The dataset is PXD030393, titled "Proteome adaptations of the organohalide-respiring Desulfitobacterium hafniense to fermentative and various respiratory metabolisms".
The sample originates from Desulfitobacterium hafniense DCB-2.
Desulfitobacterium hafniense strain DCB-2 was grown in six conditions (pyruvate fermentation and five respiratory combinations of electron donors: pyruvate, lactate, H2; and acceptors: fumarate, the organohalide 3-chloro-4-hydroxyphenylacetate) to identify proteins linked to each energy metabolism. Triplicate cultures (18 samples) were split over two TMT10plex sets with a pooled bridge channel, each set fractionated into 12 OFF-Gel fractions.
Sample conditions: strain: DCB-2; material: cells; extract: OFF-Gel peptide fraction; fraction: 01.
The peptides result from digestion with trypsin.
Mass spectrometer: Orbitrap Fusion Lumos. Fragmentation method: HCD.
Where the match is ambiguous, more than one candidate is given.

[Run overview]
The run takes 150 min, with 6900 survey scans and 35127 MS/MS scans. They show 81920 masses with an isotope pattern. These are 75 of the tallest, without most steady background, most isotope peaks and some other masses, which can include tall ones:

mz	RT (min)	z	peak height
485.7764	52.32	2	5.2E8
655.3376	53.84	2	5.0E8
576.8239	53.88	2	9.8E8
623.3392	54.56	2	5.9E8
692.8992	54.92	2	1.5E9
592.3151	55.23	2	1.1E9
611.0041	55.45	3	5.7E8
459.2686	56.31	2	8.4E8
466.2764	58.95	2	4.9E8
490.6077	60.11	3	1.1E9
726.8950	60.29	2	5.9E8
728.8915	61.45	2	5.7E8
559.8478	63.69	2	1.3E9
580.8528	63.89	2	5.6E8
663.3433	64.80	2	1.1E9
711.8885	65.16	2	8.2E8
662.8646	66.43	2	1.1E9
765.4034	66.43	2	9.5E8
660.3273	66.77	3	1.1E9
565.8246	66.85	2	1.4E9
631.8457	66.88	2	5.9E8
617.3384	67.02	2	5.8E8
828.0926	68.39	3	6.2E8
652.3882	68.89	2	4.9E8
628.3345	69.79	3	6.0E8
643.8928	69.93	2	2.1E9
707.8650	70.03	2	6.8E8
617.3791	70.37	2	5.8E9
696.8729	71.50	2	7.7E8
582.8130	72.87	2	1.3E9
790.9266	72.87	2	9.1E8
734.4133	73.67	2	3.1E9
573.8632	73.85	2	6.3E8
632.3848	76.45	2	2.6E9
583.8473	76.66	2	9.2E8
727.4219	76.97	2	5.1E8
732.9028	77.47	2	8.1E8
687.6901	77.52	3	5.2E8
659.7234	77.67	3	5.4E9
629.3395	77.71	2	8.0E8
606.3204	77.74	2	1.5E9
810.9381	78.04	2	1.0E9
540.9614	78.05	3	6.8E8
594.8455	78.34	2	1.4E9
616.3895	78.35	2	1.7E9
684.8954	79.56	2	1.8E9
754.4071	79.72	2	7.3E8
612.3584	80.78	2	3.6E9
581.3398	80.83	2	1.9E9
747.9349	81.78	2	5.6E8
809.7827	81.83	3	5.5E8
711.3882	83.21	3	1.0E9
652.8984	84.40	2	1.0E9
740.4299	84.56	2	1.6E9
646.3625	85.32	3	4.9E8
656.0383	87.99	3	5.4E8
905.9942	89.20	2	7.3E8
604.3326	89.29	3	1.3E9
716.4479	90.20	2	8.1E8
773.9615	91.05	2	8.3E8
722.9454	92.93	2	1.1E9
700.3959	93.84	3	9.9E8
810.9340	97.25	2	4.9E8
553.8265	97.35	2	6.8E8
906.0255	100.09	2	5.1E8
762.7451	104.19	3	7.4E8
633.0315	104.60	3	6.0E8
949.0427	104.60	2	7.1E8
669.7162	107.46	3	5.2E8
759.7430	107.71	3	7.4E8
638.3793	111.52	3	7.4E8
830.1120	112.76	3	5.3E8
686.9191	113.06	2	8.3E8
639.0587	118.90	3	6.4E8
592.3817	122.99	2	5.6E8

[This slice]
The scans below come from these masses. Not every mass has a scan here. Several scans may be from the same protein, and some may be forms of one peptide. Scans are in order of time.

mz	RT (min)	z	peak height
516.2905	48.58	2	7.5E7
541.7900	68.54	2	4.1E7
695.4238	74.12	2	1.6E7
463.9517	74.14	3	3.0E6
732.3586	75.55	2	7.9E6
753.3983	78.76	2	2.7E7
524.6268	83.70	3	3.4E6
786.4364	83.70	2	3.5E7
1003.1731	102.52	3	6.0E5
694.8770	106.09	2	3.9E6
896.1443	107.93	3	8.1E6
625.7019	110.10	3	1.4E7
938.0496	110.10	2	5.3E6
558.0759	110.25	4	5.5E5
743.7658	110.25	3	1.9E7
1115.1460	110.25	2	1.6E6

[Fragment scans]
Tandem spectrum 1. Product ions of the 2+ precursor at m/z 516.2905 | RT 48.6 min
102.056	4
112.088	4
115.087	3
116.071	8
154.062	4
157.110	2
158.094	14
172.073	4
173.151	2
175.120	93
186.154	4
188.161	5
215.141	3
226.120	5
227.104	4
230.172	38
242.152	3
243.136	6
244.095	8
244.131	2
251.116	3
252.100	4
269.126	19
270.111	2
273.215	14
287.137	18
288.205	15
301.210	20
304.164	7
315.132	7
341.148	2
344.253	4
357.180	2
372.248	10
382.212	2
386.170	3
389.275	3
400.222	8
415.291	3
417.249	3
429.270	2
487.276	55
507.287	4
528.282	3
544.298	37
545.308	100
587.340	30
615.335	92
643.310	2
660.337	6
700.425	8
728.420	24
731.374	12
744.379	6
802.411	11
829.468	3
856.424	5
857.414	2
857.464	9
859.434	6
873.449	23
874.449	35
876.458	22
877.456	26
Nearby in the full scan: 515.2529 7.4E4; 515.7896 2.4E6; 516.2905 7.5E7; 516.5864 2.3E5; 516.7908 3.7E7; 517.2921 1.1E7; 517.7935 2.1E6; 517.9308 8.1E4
Proposed sequence: [+229.1629]-AADGAIER
Conf.: confident
Assignments:
- 175.120: y1
- 304.164: y2
- 417.249: y3
- 545.308: y5
- 660.337: y6
- 731.374: y7
- 301.210: b1
- 372.248: b2
- 487.276: b3
- 544.298: b4
- 615.335: b5
- 728.420: b6
- 857.464: b7
- 157.110: y1-H2O
- 158.094: y1-NH3
- 287.137: y2-NH3
- 400.222: y3-NH3
- 528.282: y5-NH3
- 643.310: y6-NH3
- 273.215: a1
- 344.253: a2
- 587.340: a5
- 700.425: a6
- 829.468: a7
- 507.287: precursor-H2O²⁺
- 215.141: int IE-CO
- 242.152: int GAI
- 243.136: int IE
- 244.095: int ADG
- 315.132: int ADGA
- 357.180: int DGAI
- 102.056: immonium E
- 112.088: immonium R-NH3
- 230.172: tag ion

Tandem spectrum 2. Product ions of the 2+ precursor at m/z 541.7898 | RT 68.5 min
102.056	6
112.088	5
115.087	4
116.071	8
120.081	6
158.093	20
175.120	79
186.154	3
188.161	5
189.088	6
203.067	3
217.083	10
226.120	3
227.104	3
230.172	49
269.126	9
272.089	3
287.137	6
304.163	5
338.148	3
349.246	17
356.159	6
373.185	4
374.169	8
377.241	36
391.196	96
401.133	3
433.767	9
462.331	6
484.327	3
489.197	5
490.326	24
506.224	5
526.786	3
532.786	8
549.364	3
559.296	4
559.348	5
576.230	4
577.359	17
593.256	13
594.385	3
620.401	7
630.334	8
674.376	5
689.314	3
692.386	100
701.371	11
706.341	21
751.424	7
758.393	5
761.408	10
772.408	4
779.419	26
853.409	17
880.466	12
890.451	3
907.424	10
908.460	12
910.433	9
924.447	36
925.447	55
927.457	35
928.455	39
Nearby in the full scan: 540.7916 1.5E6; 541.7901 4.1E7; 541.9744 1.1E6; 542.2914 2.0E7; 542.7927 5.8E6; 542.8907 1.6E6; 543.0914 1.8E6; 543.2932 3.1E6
Proposed sequence: [+229.1629]-FLSDSER
Conf.: confident
Assignments:
- 175.120: y1
- 304.163: y2
- 391.196: y3
- 506.224: y4
- 593.256: y5
- 706.341: y6
- 377.241: b1
- 490.326: b2
- 577.359: b3
- 692.386: b4
- 779.419: b5
- 908.460: b6
- 158.093: y1-NH3
- 287.137: y2-NH3
- 373.185: y3-H2O
- 374.169: y3-NH3
- 489.197: y4-NH3
- 576.230: y5-NH3
- 689.314: y6-NH3
- 559.348: b3-H2O
- 674.376: b4-H2O
- 761.408: b5-H2O
- 890.451: b6-H2O
- 349.246: a1
- 462.331: a2
- 549.364: a3
- 751.424: a5
- 880.466: a6
- 532.786: precursor-H2O²⁺
- 189.088: int SE-CO
- 203.067: int SD
- 217.083: int SE
- 102.056: immonium E
- 112.088: immonium R-NH3
- 120.081: immonium F
- 230.172: tag ion

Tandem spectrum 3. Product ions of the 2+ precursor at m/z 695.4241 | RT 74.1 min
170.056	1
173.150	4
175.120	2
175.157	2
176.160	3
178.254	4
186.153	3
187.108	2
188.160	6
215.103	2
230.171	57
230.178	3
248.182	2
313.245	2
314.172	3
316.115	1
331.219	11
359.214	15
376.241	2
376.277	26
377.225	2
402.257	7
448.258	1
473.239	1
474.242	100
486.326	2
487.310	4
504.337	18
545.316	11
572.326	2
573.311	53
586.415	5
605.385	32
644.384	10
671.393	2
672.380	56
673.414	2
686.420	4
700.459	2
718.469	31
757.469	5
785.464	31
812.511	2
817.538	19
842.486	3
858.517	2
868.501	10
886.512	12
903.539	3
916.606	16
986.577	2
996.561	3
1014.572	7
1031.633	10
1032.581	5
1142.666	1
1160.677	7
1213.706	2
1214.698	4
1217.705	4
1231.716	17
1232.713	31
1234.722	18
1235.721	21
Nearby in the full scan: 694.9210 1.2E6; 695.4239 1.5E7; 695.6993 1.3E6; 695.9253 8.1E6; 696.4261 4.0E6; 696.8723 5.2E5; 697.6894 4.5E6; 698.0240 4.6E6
Proposed sequence: [+229.1629]-EDVVLTQK[+229.1629]
Conf.: confident
Assignments:
- 376.277: y1
- 504.337: y2
- 605.385: y3
- 718.469: y4
- 817.538: y5
- 916.606: y6
- 1031.633: y7
- 359.214: b1
- 474.242: b2
- 573.311: b3
- 672.380: b4
- 785.464: b5
- 886.512: b6
- 1014.572: b7
- 486.326: y2-H2O
- 487.310: y2-NH3
- 700.459: y4-H2O
- 868.501: b6-H2O
- 996.561: b7-H2O
- 331.219: a1
- 545.316: a3
- 644.384: a4
- 757.469: a5
- 858.517: a6
- 986.577: a7
- 686.420: precursor-H2O²⁺
- 187.108: int DV-CO
- 215.103: int DV
- 314.172: int DVV
- 230.171: tag ion

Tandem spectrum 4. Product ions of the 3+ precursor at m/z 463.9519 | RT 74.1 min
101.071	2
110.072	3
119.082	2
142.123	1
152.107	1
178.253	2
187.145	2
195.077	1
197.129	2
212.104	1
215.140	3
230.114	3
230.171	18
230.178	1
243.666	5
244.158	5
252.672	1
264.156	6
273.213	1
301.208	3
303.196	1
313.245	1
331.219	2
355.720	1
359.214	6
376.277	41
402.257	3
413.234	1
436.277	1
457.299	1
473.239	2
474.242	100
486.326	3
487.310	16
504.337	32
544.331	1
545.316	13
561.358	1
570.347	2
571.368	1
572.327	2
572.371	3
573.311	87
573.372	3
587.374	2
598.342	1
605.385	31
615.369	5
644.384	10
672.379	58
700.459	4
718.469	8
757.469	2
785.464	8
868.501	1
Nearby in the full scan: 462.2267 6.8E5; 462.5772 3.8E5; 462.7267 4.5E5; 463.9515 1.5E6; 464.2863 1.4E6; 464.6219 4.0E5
Same neutral mass as scan 3, at another charge and at about the same time. Shared peaks include that scan's b2, b3, b4, b5, y1, y2, y3 and y4.
Proposed sequence: [+229.1629]-EDVVLTQK[+229.1629]
Conf.: confident
Assignments:
- 376.277: y1
- 504.337: y2
- 252.672: y2²⁺
- 605.385: y3
- 303.196: y3²⁺
- 718.469: y4
- 359.214: b1
- 474.242: b2
- 573.311: b3
- 672.379: b4
- 785.464: b5
- 486.326: y2-H2O
- 487.310: y2-NH3
- 244.158: y2-NH3²⁺
- 587.374: y3-H2O
- 700.459: y4-H2O
- 868.501: b6-H2O
- 331.219: a1
- 545.316: a3
- 644.384: a4
- 757.469: a5
- 187.145: int LT-CO
- 197.129: int LT-H2O
- 212.104: int TQ-H2O
- 215.140: int LT
- 230.114: int TQ
- 101.071: immonium Q
- 230.171: tag ion

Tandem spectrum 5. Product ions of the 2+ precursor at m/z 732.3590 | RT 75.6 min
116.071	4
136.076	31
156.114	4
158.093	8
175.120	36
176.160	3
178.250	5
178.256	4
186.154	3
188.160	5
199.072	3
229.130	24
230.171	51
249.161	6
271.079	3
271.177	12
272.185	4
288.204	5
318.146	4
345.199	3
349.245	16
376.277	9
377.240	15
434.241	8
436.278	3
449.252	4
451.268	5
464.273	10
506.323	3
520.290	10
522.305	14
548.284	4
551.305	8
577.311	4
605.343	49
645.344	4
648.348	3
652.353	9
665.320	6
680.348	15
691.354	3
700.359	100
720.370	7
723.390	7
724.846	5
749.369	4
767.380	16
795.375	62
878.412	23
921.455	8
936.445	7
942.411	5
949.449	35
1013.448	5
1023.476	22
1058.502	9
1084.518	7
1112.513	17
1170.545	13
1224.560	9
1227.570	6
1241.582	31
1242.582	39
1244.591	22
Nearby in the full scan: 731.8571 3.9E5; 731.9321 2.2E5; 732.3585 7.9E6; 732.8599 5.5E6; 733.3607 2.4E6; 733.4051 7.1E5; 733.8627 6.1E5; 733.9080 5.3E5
Proposed sequence: [+229.1629]-FSSEDM[+15.9949]AYLR
Conf.: confident
Assignments:
- 175.120: y1
- 288.204: y2
- 451.268: y3
- 522.305: y4
- 377.240: b1
- 464.273: b2
- 551.305: b3
- 680.348: b4
- 795.375: b5
- 942.411: b6
- 1013.448: b7
- 158.093: y1-NH3
- 271.177: y2-NH3
- 434.241: y3-NH3
- 605.343: y5-CH4SO
- 720.370: y6-CH4SO
- 936.445: y8-CH4SO
- 1023.476: y9-CH4SO
- 878.412: b6-CH4SO
- 949.449: b7-CH4SO
- 1112.513: b8-CH4SO
- 349.245: a1
- 436.278: a2
- 652.353: a4
- 767.380: a5
- 700.359: precursor-CH4SO²⁺
- 136.076: immonium Y
- 230.171: tag ion

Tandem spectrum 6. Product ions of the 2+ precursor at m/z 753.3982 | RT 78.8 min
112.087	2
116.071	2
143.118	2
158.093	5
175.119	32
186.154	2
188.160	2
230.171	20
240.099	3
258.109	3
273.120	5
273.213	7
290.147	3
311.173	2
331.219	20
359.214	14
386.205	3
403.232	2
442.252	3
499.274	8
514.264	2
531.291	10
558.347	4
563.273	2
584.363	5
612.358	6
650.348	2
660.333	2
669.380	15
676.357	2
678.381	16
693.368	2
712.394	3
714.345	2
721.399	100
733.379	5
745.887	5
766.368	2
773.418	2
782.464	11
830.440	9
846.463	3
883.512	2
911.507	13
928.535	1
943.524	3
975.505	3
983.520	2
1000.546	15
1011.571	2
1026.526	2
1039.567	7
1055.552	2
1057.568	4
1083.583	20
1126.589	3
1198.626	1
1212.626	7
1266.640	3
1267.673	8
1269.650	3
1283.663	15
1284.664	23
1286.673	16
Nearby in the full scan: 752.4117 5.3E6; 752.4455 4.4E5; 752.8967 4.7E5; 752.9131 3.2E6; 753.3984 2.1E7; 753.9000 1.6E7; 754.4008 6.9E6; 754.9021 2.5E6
Proposed sequence: [+229.1629]-EM[+15.9949]GIGLEQLDR
Conf.: confident
Assignments:
- 175.119: y1
- 290.147: y2
- 403.232: y3
- 531.291: y4
- 660.333: y5
- 773.418: y6
- 830.440: y7
- 943.524: y8
- 1000.546: y9
- 359.214: b1
- 563.273: b3
- 676.357: b4
- 733.379: b5
- 846.463: b6
- 975.505: b7
- 158.093: y1-NH3
- 273.120: y2-NH3
- 386.205: y3-NH3
- 514.264: y4-NH3
- 983.520: y9-NH3
- 1083.583: y10-CH4SO
- 442.252: b2-CH4SO
- 499.274: b3-CH4SO
- 612.358: b4-CH4SO
- 669.380: b5-CH4SO
- 782.464: b6-CH4SO
- 911.507: b7-CH4SO
- 1039.567: b8-CH4SO
- 1267.673: b10-CH4SO
- 331.219: a1
- 721.399: precursor-CH4SO²⁺
- 112.087: immonium R-NH3
- 230.171: tag ion

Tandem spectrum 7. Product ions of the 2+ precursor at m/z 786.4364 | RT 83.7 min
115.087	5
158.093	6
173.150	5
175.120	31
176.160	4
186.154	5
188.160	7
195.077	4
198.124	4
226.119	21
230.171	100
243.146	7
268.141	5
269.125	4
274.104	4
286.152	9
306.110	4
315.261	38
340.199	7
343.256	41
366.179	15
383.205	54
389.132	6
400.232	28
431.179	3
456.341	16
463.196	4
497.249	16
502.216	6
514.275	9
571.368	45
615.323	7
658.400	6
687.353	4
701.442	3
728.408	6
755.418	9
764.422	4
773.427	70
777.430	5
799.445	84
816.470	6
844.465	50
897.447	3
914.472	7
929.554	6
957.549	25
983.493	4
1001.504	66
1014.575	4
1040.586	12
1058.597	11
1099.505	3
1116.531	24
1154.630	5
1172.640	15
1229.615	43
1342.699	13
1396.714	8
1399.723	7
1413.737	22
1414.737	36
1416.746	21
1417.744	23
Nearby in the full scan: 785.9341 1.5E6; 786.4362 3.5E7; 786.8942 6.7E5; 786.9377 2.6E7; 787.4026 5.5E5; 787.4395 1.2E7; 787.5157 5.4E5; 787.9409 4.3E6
Proposed sequence: [+229.1629]-ILDSDALTNPQR
Conf.: confident
Assignments:
- 175.120: y1
- 400.232: y3
- 514.275: y4
- 615.323: y5
- 728.408: y6
- 799.445: y7
- 914.472: y8
- 1001.504: y9
- 1116.531: y10
- 1229.615: y11
- 343.256: b1
- 456.341: b2
- 571.368: b3
- 658.400: b4
- 773.427: b5
- 844.465: b6
- 957.549: b7
- 1058.597: b8
- 1172.640: b9
- 158.093: y1-NH3
- 286.152: y2-NH3
- 383.205: y3-NH3
- 497.249: y4-NH3
- 897.447: y8-NH3
- 983.493: y9-H2O
- 1099.505: y10-NH3
- 755.418: b5-H2O
- 1040.586: b8-H2O
- 1154.630: b9-H2O
- 315.261: a1
- 816.470: a6
- 929.554: a7
- 777.430: precursor-H2O²⁺
- 198.124: int PQ-CO
- 226.119: int PQ
- 274.104: int SDA
- 389.132: int DSDA
- 431.179: int LDSD
- 230.171: tag ion

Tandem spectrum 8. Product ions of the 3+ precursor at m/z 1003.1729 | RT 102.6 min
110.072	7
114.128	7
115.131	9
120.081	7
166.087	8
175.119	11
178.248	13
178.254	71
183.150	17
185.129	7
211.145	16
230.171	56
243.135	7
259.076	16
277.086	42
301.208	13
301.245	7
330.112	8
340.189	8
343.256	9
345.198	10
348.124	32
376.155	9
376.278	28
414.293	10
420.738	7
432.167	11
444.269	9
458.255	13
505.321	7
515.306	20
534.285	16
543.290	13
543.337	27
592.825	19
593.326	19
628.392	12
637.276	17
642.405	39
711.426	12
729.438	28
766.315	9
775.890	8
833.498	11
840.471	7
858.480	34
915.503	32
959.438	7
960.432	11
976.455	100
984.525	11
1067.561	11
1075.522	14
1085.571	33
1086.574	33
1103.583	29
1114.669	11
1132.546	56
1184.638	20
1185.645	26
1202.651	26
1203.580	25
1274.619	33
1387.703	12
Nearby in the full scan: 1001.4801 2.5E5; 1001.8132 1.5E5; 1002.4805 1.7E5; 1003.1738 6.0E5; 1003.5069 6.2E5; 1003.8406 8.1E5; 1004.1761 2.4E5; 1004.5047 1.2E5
Proposed sequence: [+229.1629]-AIEVSEGSTVM[+15.9949]EAAIAAGVPLESTC[+57.0215]GGR
Conf.: confident
Assignments:
- 175.119: y1
- 637.276: y6
- 766.315: y7
- 976.455: y9
- 1075.522: y10
- 1132.546: y11
- 1203.580: y12
- 1274.619: y13
- 1387.703: y14
- 301.208: b1
- 414.293: b2
- 543.337: b3
- 642.405: b4
- 729.438: b5
- 858.480: b6
- 915.503: b7
- 1103.583: b9
- 1202.651: b10
- 432.167: y4-NH3
- 959.438: y9-NH3
- 711.426: b5-H2O
- 840.471: b6-H2O
- 984.525: b8-H2O
- 1085.571: b9-H2O
- 1184.638: b10-H2O
- 183.150: int PL-CO
- 185.129: int AI
- 211.145: int PL
- 243.135: int IE
- 259.076: int M[+15.9949]E-H2O
- 277.086: int M[+15.9949]E
- 330.112: int M[+15.9949]EA-H2O
- 340.189: int PLE
- 348.124: int M[+15.9949]EA
- 376.155: int VM[+15.9949]E
- 230.171: tag ion
- 1086.574: b9-H2O isotope
- 1185.645: b10-H2O isotope

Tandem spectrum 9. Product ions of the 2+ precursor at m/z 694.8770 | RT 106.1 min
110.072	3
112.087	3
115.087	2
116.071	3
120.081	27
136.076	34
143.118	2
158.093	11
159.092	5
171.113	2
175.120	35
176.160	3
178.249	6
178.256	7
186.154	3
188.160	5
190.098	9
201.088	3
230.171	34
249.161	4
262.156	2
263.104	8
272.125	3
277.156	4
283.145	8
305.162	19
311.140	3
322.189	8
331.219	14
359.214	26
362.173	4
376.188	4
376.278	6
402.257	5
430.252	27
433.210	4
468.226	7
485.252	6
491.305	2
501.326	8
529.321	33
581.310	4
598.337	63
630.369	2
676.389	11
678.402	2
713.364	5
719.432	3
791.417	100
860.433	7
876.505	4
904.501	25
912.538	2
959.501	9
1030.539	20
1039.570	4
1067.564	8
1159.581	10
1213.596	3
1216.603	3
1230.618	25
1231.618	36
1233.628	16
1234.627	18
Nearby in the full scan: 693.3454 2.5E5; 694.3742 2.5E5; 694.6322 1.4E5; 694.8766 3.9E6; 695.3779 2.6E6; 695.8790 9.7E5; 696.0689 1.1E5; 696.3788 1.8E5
Proposed sequence: [+229.1629]-EAVFDLYFR
Conf.: confident
Assignments:
- 175.120: y1
- 322.189: y2
- 485.252: y3
- 598.337: y4
- 713.364: y5
- 860.433: y6
- 959.501: y7
- 1030.539: y8
- 359.214: b1
- 430.252: b2
- 529.321: b3
- 676.389: b4
- 791.417: b5
- 904.501: b6
- 1067.564: b7
- 158.093: y1-NH3
- 305.162: y2-NH3
- 468.226: y3-NH3
- 581.310: y4-NH3
- 331.219: a1
- 402.257: a2
- 501.326: a3
- 876.505: a6
- 1039.570: a7
- 143.118: int AV-CO
- 171.113: int AV
- 249.161: int LY-CO
- 263.104: int FD
- 277.156: int LY
- 283.145: int YF-CO
- 311.140: int YF
- 362.173: int VFD
- 376.188: int FDL
- 433.210: int AVFD
- 112.087: immonium R-NH3
- 120.081: immonium F
- 136.076: immonium Y
- 230.171: tag ion

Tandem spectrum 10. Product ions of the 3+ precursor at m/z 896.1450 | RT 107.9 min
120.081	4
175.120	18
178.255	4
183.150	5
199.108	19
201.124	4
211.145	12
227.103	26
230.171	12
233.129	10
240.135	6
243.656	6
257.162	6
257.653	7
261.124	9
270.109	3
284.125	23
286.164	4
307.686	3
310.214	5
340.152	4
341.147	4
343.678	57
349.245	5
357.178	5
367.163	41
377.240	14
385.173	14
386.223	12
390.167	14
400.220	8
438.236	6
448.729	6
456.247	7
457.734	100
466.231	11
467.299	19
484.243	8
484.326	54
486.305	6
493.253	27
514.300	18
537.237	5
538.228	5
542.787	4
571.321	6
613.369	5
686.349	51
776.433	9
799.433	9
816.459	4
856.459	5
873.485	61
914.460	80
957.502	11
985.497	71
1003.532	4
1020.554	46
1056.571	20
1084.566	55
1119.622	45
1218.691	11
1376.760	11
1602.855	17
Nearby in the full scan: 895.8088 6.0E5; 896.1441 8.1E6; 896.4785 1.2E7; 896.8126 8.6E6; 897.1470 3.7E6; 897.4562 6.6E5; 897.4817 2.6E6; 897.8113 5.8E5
Proposed sequence: [+229.1629]-FHGDIDAVPEGTVVFPYEPLVR
Conf.: confident
Assignments:
- 175.120: y1
- 484.326: y4
- 613.369: y5
- 776.433: y6
- 873.485: y7
- 1020.554: y8
- 1119.622: y9
- 1218.691: y10
- 1376.760: y12
- 1602.855: y14
- 377.240: b1
- 514.300: b2
- 257.653: b2²⁺
- 571.321: b3
- 286.164: b3²⁺
- 686.349: b4
- 343.678: b4²⁺
- 799.433: b5
- 400.220: b5²⁺
- 914.460: b6
- 457.734: b6²⁺
- 985.497: b7
- 493.253: b7²⁺
- 1084.566: b8
- 542.787: b8²⁺
- 257.162: y2-NH3
- 467.299: y4-NH3
- 856.459: y7-NH3
- 1003.532: y8-NH3
- 448.729: b6-H2O²⁺
- 484.243: b7-H2O²⁺
- 349.245: a1
- 486.305: a2
- 957.502: a7
- 1056.571: a8
- 183.150: int PL-CO
- 199.108: int PE-CO
- 201.124: int TV
- 211.145: int PL
- 227.103: int PE
- 233.129: int PY-CO
- 261.124: int PY
- 284.125: int PEG
- 310.214: int PLV
- 385.173: int PEGT
- 390.167: int PYE
- 537.237: int FPYE
- 120.081: immonium F
- 230.171: tag ion

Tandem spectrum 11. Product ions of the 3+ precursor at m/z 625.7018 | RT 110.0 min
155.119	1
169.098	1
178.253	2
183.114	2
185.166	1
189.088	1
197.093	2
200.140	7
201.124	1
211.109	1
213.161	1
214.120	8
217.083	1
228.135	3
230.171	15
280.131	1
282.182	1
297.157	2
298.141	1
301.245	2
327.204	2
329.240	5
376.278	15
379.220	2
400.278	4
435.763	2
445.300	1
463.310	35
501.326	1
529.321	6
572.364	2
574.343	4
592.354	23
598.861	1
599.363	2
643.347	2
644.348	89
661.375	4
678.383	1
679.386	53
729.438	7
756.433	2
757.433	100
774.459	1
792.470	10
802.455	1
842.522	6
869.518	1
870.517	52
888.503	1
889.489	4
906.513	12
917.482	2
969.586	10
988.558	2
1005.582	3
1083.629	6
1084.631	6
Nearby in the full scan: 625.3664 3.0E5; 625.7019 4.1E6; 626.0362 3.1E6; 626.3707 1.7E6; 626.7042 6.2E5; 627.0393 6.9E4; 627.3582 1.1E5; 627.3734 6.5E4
Proposed sequence: [+229.1629]-VAEDLIVNLSESK[+229.1629]
Conf.: confident
Assignments:
- 376.278: y1
- 463.310: y2
- 592.354: y3
- 679.386: y4
- 792.470: y5
- 906.513: y6
- 1005.582: y7
- 329.240: b1
- 400.278: b2
- 529.321: b3
- 644.348: b4
- 757.433: b5
- 870.517: b6
- 969.586: b7
- 1083.629: b8
- 445.300: y2-H2O
- 574.343: y3-H2O
- 661.375: y4-H2O
- 774.459: y5-H2O
- 888.503: y6-H2O
- 889.489: y6-NH3
- 988.558: y7-NH3
- 301.245: a1
- 501.326: a3
- 729.438: a5
- 842.522: a6
- 183.114: int LS-H2O
- 185.166: int IV-CO
- 189.088: int SE-CO
- 200.140: int NL-CO
- 201.124: int LS
- 213.161: int IV
- 214.120: int VN
- 217.083: int SE
- 228.135: int NL
- 327.204: int IVN
- 230.171: tag ion
- 1084.631: b8 isotope

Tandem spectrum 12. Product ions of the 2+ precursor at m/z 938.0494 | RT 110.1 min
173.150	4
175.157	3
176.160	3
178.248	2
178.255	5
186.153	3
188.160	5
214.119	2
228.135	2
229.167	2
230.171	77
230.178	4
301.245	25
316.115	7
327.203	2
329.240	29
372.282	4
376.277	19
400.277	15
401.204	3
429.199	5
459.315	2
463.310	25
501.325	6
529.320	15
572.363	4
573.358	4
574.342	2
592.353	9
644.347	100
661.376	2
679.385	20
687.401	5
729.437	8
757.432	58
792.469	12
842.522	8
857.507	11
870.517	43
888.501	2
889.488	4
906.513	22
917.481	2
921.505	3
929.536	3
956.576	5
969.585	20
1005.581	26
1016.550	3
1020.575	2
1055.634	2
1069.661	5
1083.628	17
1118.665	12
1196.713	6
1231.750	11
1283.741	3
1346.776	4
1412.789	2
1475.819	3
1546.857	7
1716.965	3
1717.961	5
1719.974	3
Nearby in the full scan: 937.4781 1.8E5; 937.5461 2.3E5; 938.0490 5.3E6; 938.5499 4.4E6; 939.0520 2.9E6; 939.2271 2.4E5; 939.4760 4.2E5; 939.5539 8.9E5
Same neutral mass as scan 11, in a different charge state and at about the same time. The peaks in common include scan 11's b8, y1, y2, y3, y4, y5, y6 and y7.
Proposed sequence: [+229.1629]-VAEDLIVNLSESK[+229.1629]
Conf.: confident
Assignments:
- 376.277: y1
- 463.310: y2
- 592.353: y3
- 679.385: y4
- 792.469: y5
- 906.513: y6
- 1005.581: y7
- 1118.665: y8
- 1231.750: y9
- 1346.776: y10
- 1475.819: y11
- 1546.857: y12
- 329.240: b1
- 400.277: b2
- 529.320: b3
- 644.347: b4
- 757.432: b5
- 870.517: b6
- 969.585: b7
- 1083.628: b8
- 1196.713: b9
- 1283.741: b10
- 1412.789: b11
- 574.342: y3-H2O
- 661.376: y4-H2O
- 888.501: y6-H2O
- 889.488: y6-NH3
- 301.245: a1
- 372.282: a2
- 501.325: a3
- 729.437: a5
- 842.522: a6
- 1055.634: a8
- 929.536: precursor-NH3²⁺
- 214.119: int VN
- 228.135: int NL
- 316.115: int AED
- 327.203: int IVN
- 429.199: int AEDL
- 230.171: tag ion

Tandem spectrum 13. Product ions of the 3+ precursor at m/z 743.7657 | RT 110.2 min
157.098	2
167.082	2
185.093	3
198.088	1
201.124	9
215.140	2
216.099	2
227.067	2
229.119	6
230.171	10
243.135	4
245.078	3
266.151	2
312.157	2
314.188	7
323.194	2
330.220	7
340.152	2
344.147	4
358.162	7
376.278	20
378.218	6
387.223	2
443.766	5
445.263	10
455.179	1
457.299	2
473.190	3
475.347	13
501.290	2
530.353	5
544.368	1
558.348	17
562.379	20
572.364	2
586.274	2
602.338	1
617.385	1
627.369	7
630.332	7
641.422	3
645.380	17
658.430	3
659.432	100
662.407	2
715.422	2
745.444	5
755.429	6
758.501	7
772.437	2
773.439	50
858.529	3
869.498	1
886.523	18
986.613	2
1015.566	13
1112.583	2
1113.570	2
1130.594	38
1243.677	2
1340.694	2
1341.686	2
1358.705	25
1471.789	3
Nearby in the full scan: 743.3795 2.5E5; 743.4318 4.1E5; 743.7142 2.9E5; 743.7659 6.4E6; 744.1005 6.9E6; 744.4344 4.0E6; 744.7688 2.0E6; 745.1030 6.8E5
Proposed sequence: [+229.1629]-TNLSQLEDIDLVPSVK[+229.1629]
Conf.: confident
Assignments:
- 376.278: y1
- 475.347: y2
- 562.379: y3
- 659.432: y4
- 330.220: y4²⁺
- 758.501: y5
- 986.613: y7
- 445.263: b2
- 558.348: b3
- 645.380: b4
- 773.439: b5
- 886.523: b6
- 1015.566: b7
- 1130.594: b8
- 1243.677: b9
- 1358.705: b10
- 1471.789: b11
- 544.368: y3-H2O
- 641.422: y4-H2O
- 627.369: b4-H2O
- 755.429: b5-H2O
- 869.498: b6-NH3
- 1112.583: b8-H2O
- 1113.570: b8-NH3
- 1340.694: b10-H2O
- 1341.686: b10-NH3
- 530.353: a3
- 617.385: a4
- 745.444: a5
- 858.529: a6
- 157.098: int PS-CO
- 167.082: int PS-H2O
- 185.093: int PS
- 198.088: int SQ-H2O
- 201.124: int LS
- 215.140: int LE-CO
- 216.099: int SQ
- 227.067: int ED-H2O
- 229.119: int DI
- 243.135: int LE
- 245.078: int ED
- 340.152: int LED-H2O
- 344.147: int DID
- 358.162: int LED
- 473.190: int EDID
- 230.171: tag ion

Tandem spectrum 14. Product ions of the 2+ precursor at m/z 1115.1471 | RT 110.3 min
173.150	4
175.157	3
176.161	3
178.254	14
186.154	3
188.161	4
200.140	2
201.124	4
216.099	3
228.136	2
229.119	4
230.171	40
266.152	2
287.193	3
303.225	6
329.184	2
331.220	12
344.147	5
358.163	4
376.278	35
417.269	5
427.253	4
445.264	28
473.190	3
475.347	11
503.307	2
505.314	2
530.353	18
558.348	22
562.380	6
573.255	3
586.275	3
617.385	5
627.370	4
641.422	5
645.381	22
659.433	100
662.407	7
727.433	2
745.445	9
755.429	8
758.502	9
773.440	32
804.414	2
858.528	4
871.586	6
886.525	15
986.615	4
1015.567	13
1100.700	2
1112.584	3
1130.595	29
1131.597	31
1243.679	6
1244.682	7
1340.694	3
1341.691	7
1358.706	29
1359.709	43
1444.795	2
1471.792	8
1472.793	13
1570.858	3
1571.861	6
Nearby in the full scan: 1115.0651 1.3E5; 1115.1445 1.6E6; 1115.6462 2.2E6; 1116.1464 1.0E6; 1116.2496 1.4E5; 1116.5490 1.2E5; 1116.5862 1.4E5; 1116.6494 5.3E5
Same neutral mass as scan 13, at another charge and at about the same time. Shared peaks include that scan's b10, b11, y1, y2, y3, y4, y5 and y7.
Proposed sequence: [+229.1629]-TNLSQLEDIDLVPSVK[+229.1629]
Conf.: confident
Assignments:
- 376.278: y1
- 475.347: y2
- 562.380: y3
- 659.433: y4
- 758.502: y5
- 871.586: y6
- 986.615: y7
- 331.220: b1
- 445.264: b2
- 558.348: b3
- 645.381: b4
- 773.440: b5
- 886.525: b6
- 1015.567: b7
- 1130.595: b8
- 1243.679: b9
- 1358.706: b10
- 1471.792: b11
- 1570.858: b12
- 641.422: y4-H2O
- 427.253: b2-H2O
- 627.370: b4-H2O
- 755.429: b5-H2O
- 1112.584: b8-H2O
- 1340.694: b10-H2O
- 1341.691: b10-NH3
- 303.225: a1
- 417.269: a2
- 530.353: a3
- 617.385: a4
- 745.445: a5
- 858.528: a6
- 200.140: int NL-CO
- 201.124: int LS
- 216.099: int SQ
- 228.136: int NL
- 229.119: int DI
- 329.184: int LSQ
- 344.147: int DID
- 358.163: int LED
- 473.190: int EDID
- 230.171: tag ion
- 1131.597: b8 isotope
- 1244.682: b9 isotope
- 1359.709: b10 isotope
- 1472.793: b11 isotope

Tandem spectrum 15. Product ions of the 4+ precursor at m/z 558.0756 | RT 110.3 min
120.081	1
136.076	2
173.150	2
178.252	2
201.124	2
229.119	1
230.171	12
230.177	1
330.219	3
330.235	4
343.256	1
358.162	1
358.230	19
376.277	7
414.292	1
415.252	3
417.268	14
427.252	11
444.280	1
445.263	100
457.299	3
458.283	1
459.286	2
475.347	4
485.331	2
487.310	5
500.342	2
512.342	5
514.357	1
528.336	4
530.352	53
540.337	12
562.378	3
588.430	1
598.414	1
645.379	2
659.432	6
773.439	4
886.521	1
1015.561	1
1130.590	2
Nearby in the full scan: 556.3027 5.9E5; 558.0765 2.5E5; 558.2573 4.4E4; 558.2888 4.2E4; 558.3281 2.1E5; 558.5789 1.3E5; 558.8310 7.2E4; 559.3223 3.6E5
The same neutral mass as scan 13, in a different charge state and at about the same time. Shared peaks include scan 13's b6, b7, b8, y1, y2, y3, y4 and y4²⁺.
Proposed sequence: [+229.1629]-TNLSQLEDIDLVPSVK[+229.1629]
Conf.: confident
Assignments:
- 376.277: y1
- 475.347: y2
- 562.378: y3
- 659.432: y4
- 330.219: y4²⁺
- 445.263: b2
- 645.379: b4
- 773.439: b5
- 886.521: b6
- 1015.561: b7
- 1130.590: b8
- 427.252: b2-H2O
- 540.337: b3-H2O
- 417.268: a2
- 530.352: a3
- 201.124: int LS
- 229.119: int DI
- 358.162: int LED
- 230.171: tag ion

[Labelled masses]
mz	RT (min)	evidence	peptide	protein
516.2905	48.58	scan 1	[+229.1629]-AADGAIER	Ferredoxin (B8G2H8)
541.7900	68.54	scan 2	[+229.1629]-FLSDSER	Ferredoxin (B8G2H8)
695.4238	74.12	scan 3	[+229.1629]-EDVVLTQK[+229.1629]	Ferredoxin (B8G2H8)
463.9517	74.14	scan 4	[+229.1629]-EDVVLTQK[+229.1629]	Ferredoxin (B8G2H8)
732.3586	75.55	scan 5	[+229.1629]-FSSEDM[+15.9949]AYLR	Nicotinate phosphoribosyltransferase (B8FWX4)
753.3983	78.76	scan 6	[+229.1629]-EM[+15.9949]GIGLEQLDR	Ferredoxin (B8G2H8)
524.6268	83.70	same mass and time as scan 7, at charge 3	[+229.1629]-ILDSDALTNPQR	Ferredoxin (B8G2H8)
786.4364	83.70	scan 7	[+229.1629]-ILDSDALTNPQR	Ferredoxin (B8G2H8)
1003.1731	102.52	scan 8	[+229.1629]-AIEVSEGSTVM[+15.9949]EAAIAAGVPLESTC[+57.0215]GGR	Ferredoxin (B8G2H8)
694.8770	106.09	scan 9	[+229.1629]-EAVFDLYFR	Nicotinate phosphoribosyltransferase (B8FWX4)
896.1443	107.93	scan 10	[+229.1629]-FHGDIDAVPEGTVVFPYEPLVR	Nicotinate phosphoribosyltransferase (B8FWX4)
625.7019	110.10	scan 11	[+229.1629]-VAEDLIVNLSESK[+229.1629]	Ferredoxin (B8G2H8)
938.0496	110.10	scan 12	[+229.1629]-VAEDLIVNLSESK[+229.1629]	Ferredoxin (B8G2H8)
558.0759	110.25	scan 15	[+229.1629]-TNLSQLEDIDLVPSVK[+229.1629]	Ferredoxin (B8G2H8)
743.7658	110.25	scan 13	[+229.1629]-TNLSQLEDIDLVPSVK[+229.1629]	Ferredoxin (B8G2H8)
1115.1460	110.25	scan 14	[+229.1629]-TNLSQLEDIDLVPSVK[+229.1629]	Ferredoxin (B8G2H8)

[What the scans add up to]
- Scans 1, 2, 3, 4, 6, 7, 8, 11, 12, 13, 14 and 15: 8 peptides of Ferredoxin (Dhaf_3310, B8G2H8). These scans cover residues 12-39, 63-69, 81-93, 100-115, 211-222, 395-402, 485-492 and 514-524 of its 608 residues.
- Scans 5, 9 and 10: 3 peptides of Nicotinate phosphoribosyltransferase (Dhaf_0797, B8FWX4). These scans cover residues 28-36, 62-71 and 89-110 of its 485 residues.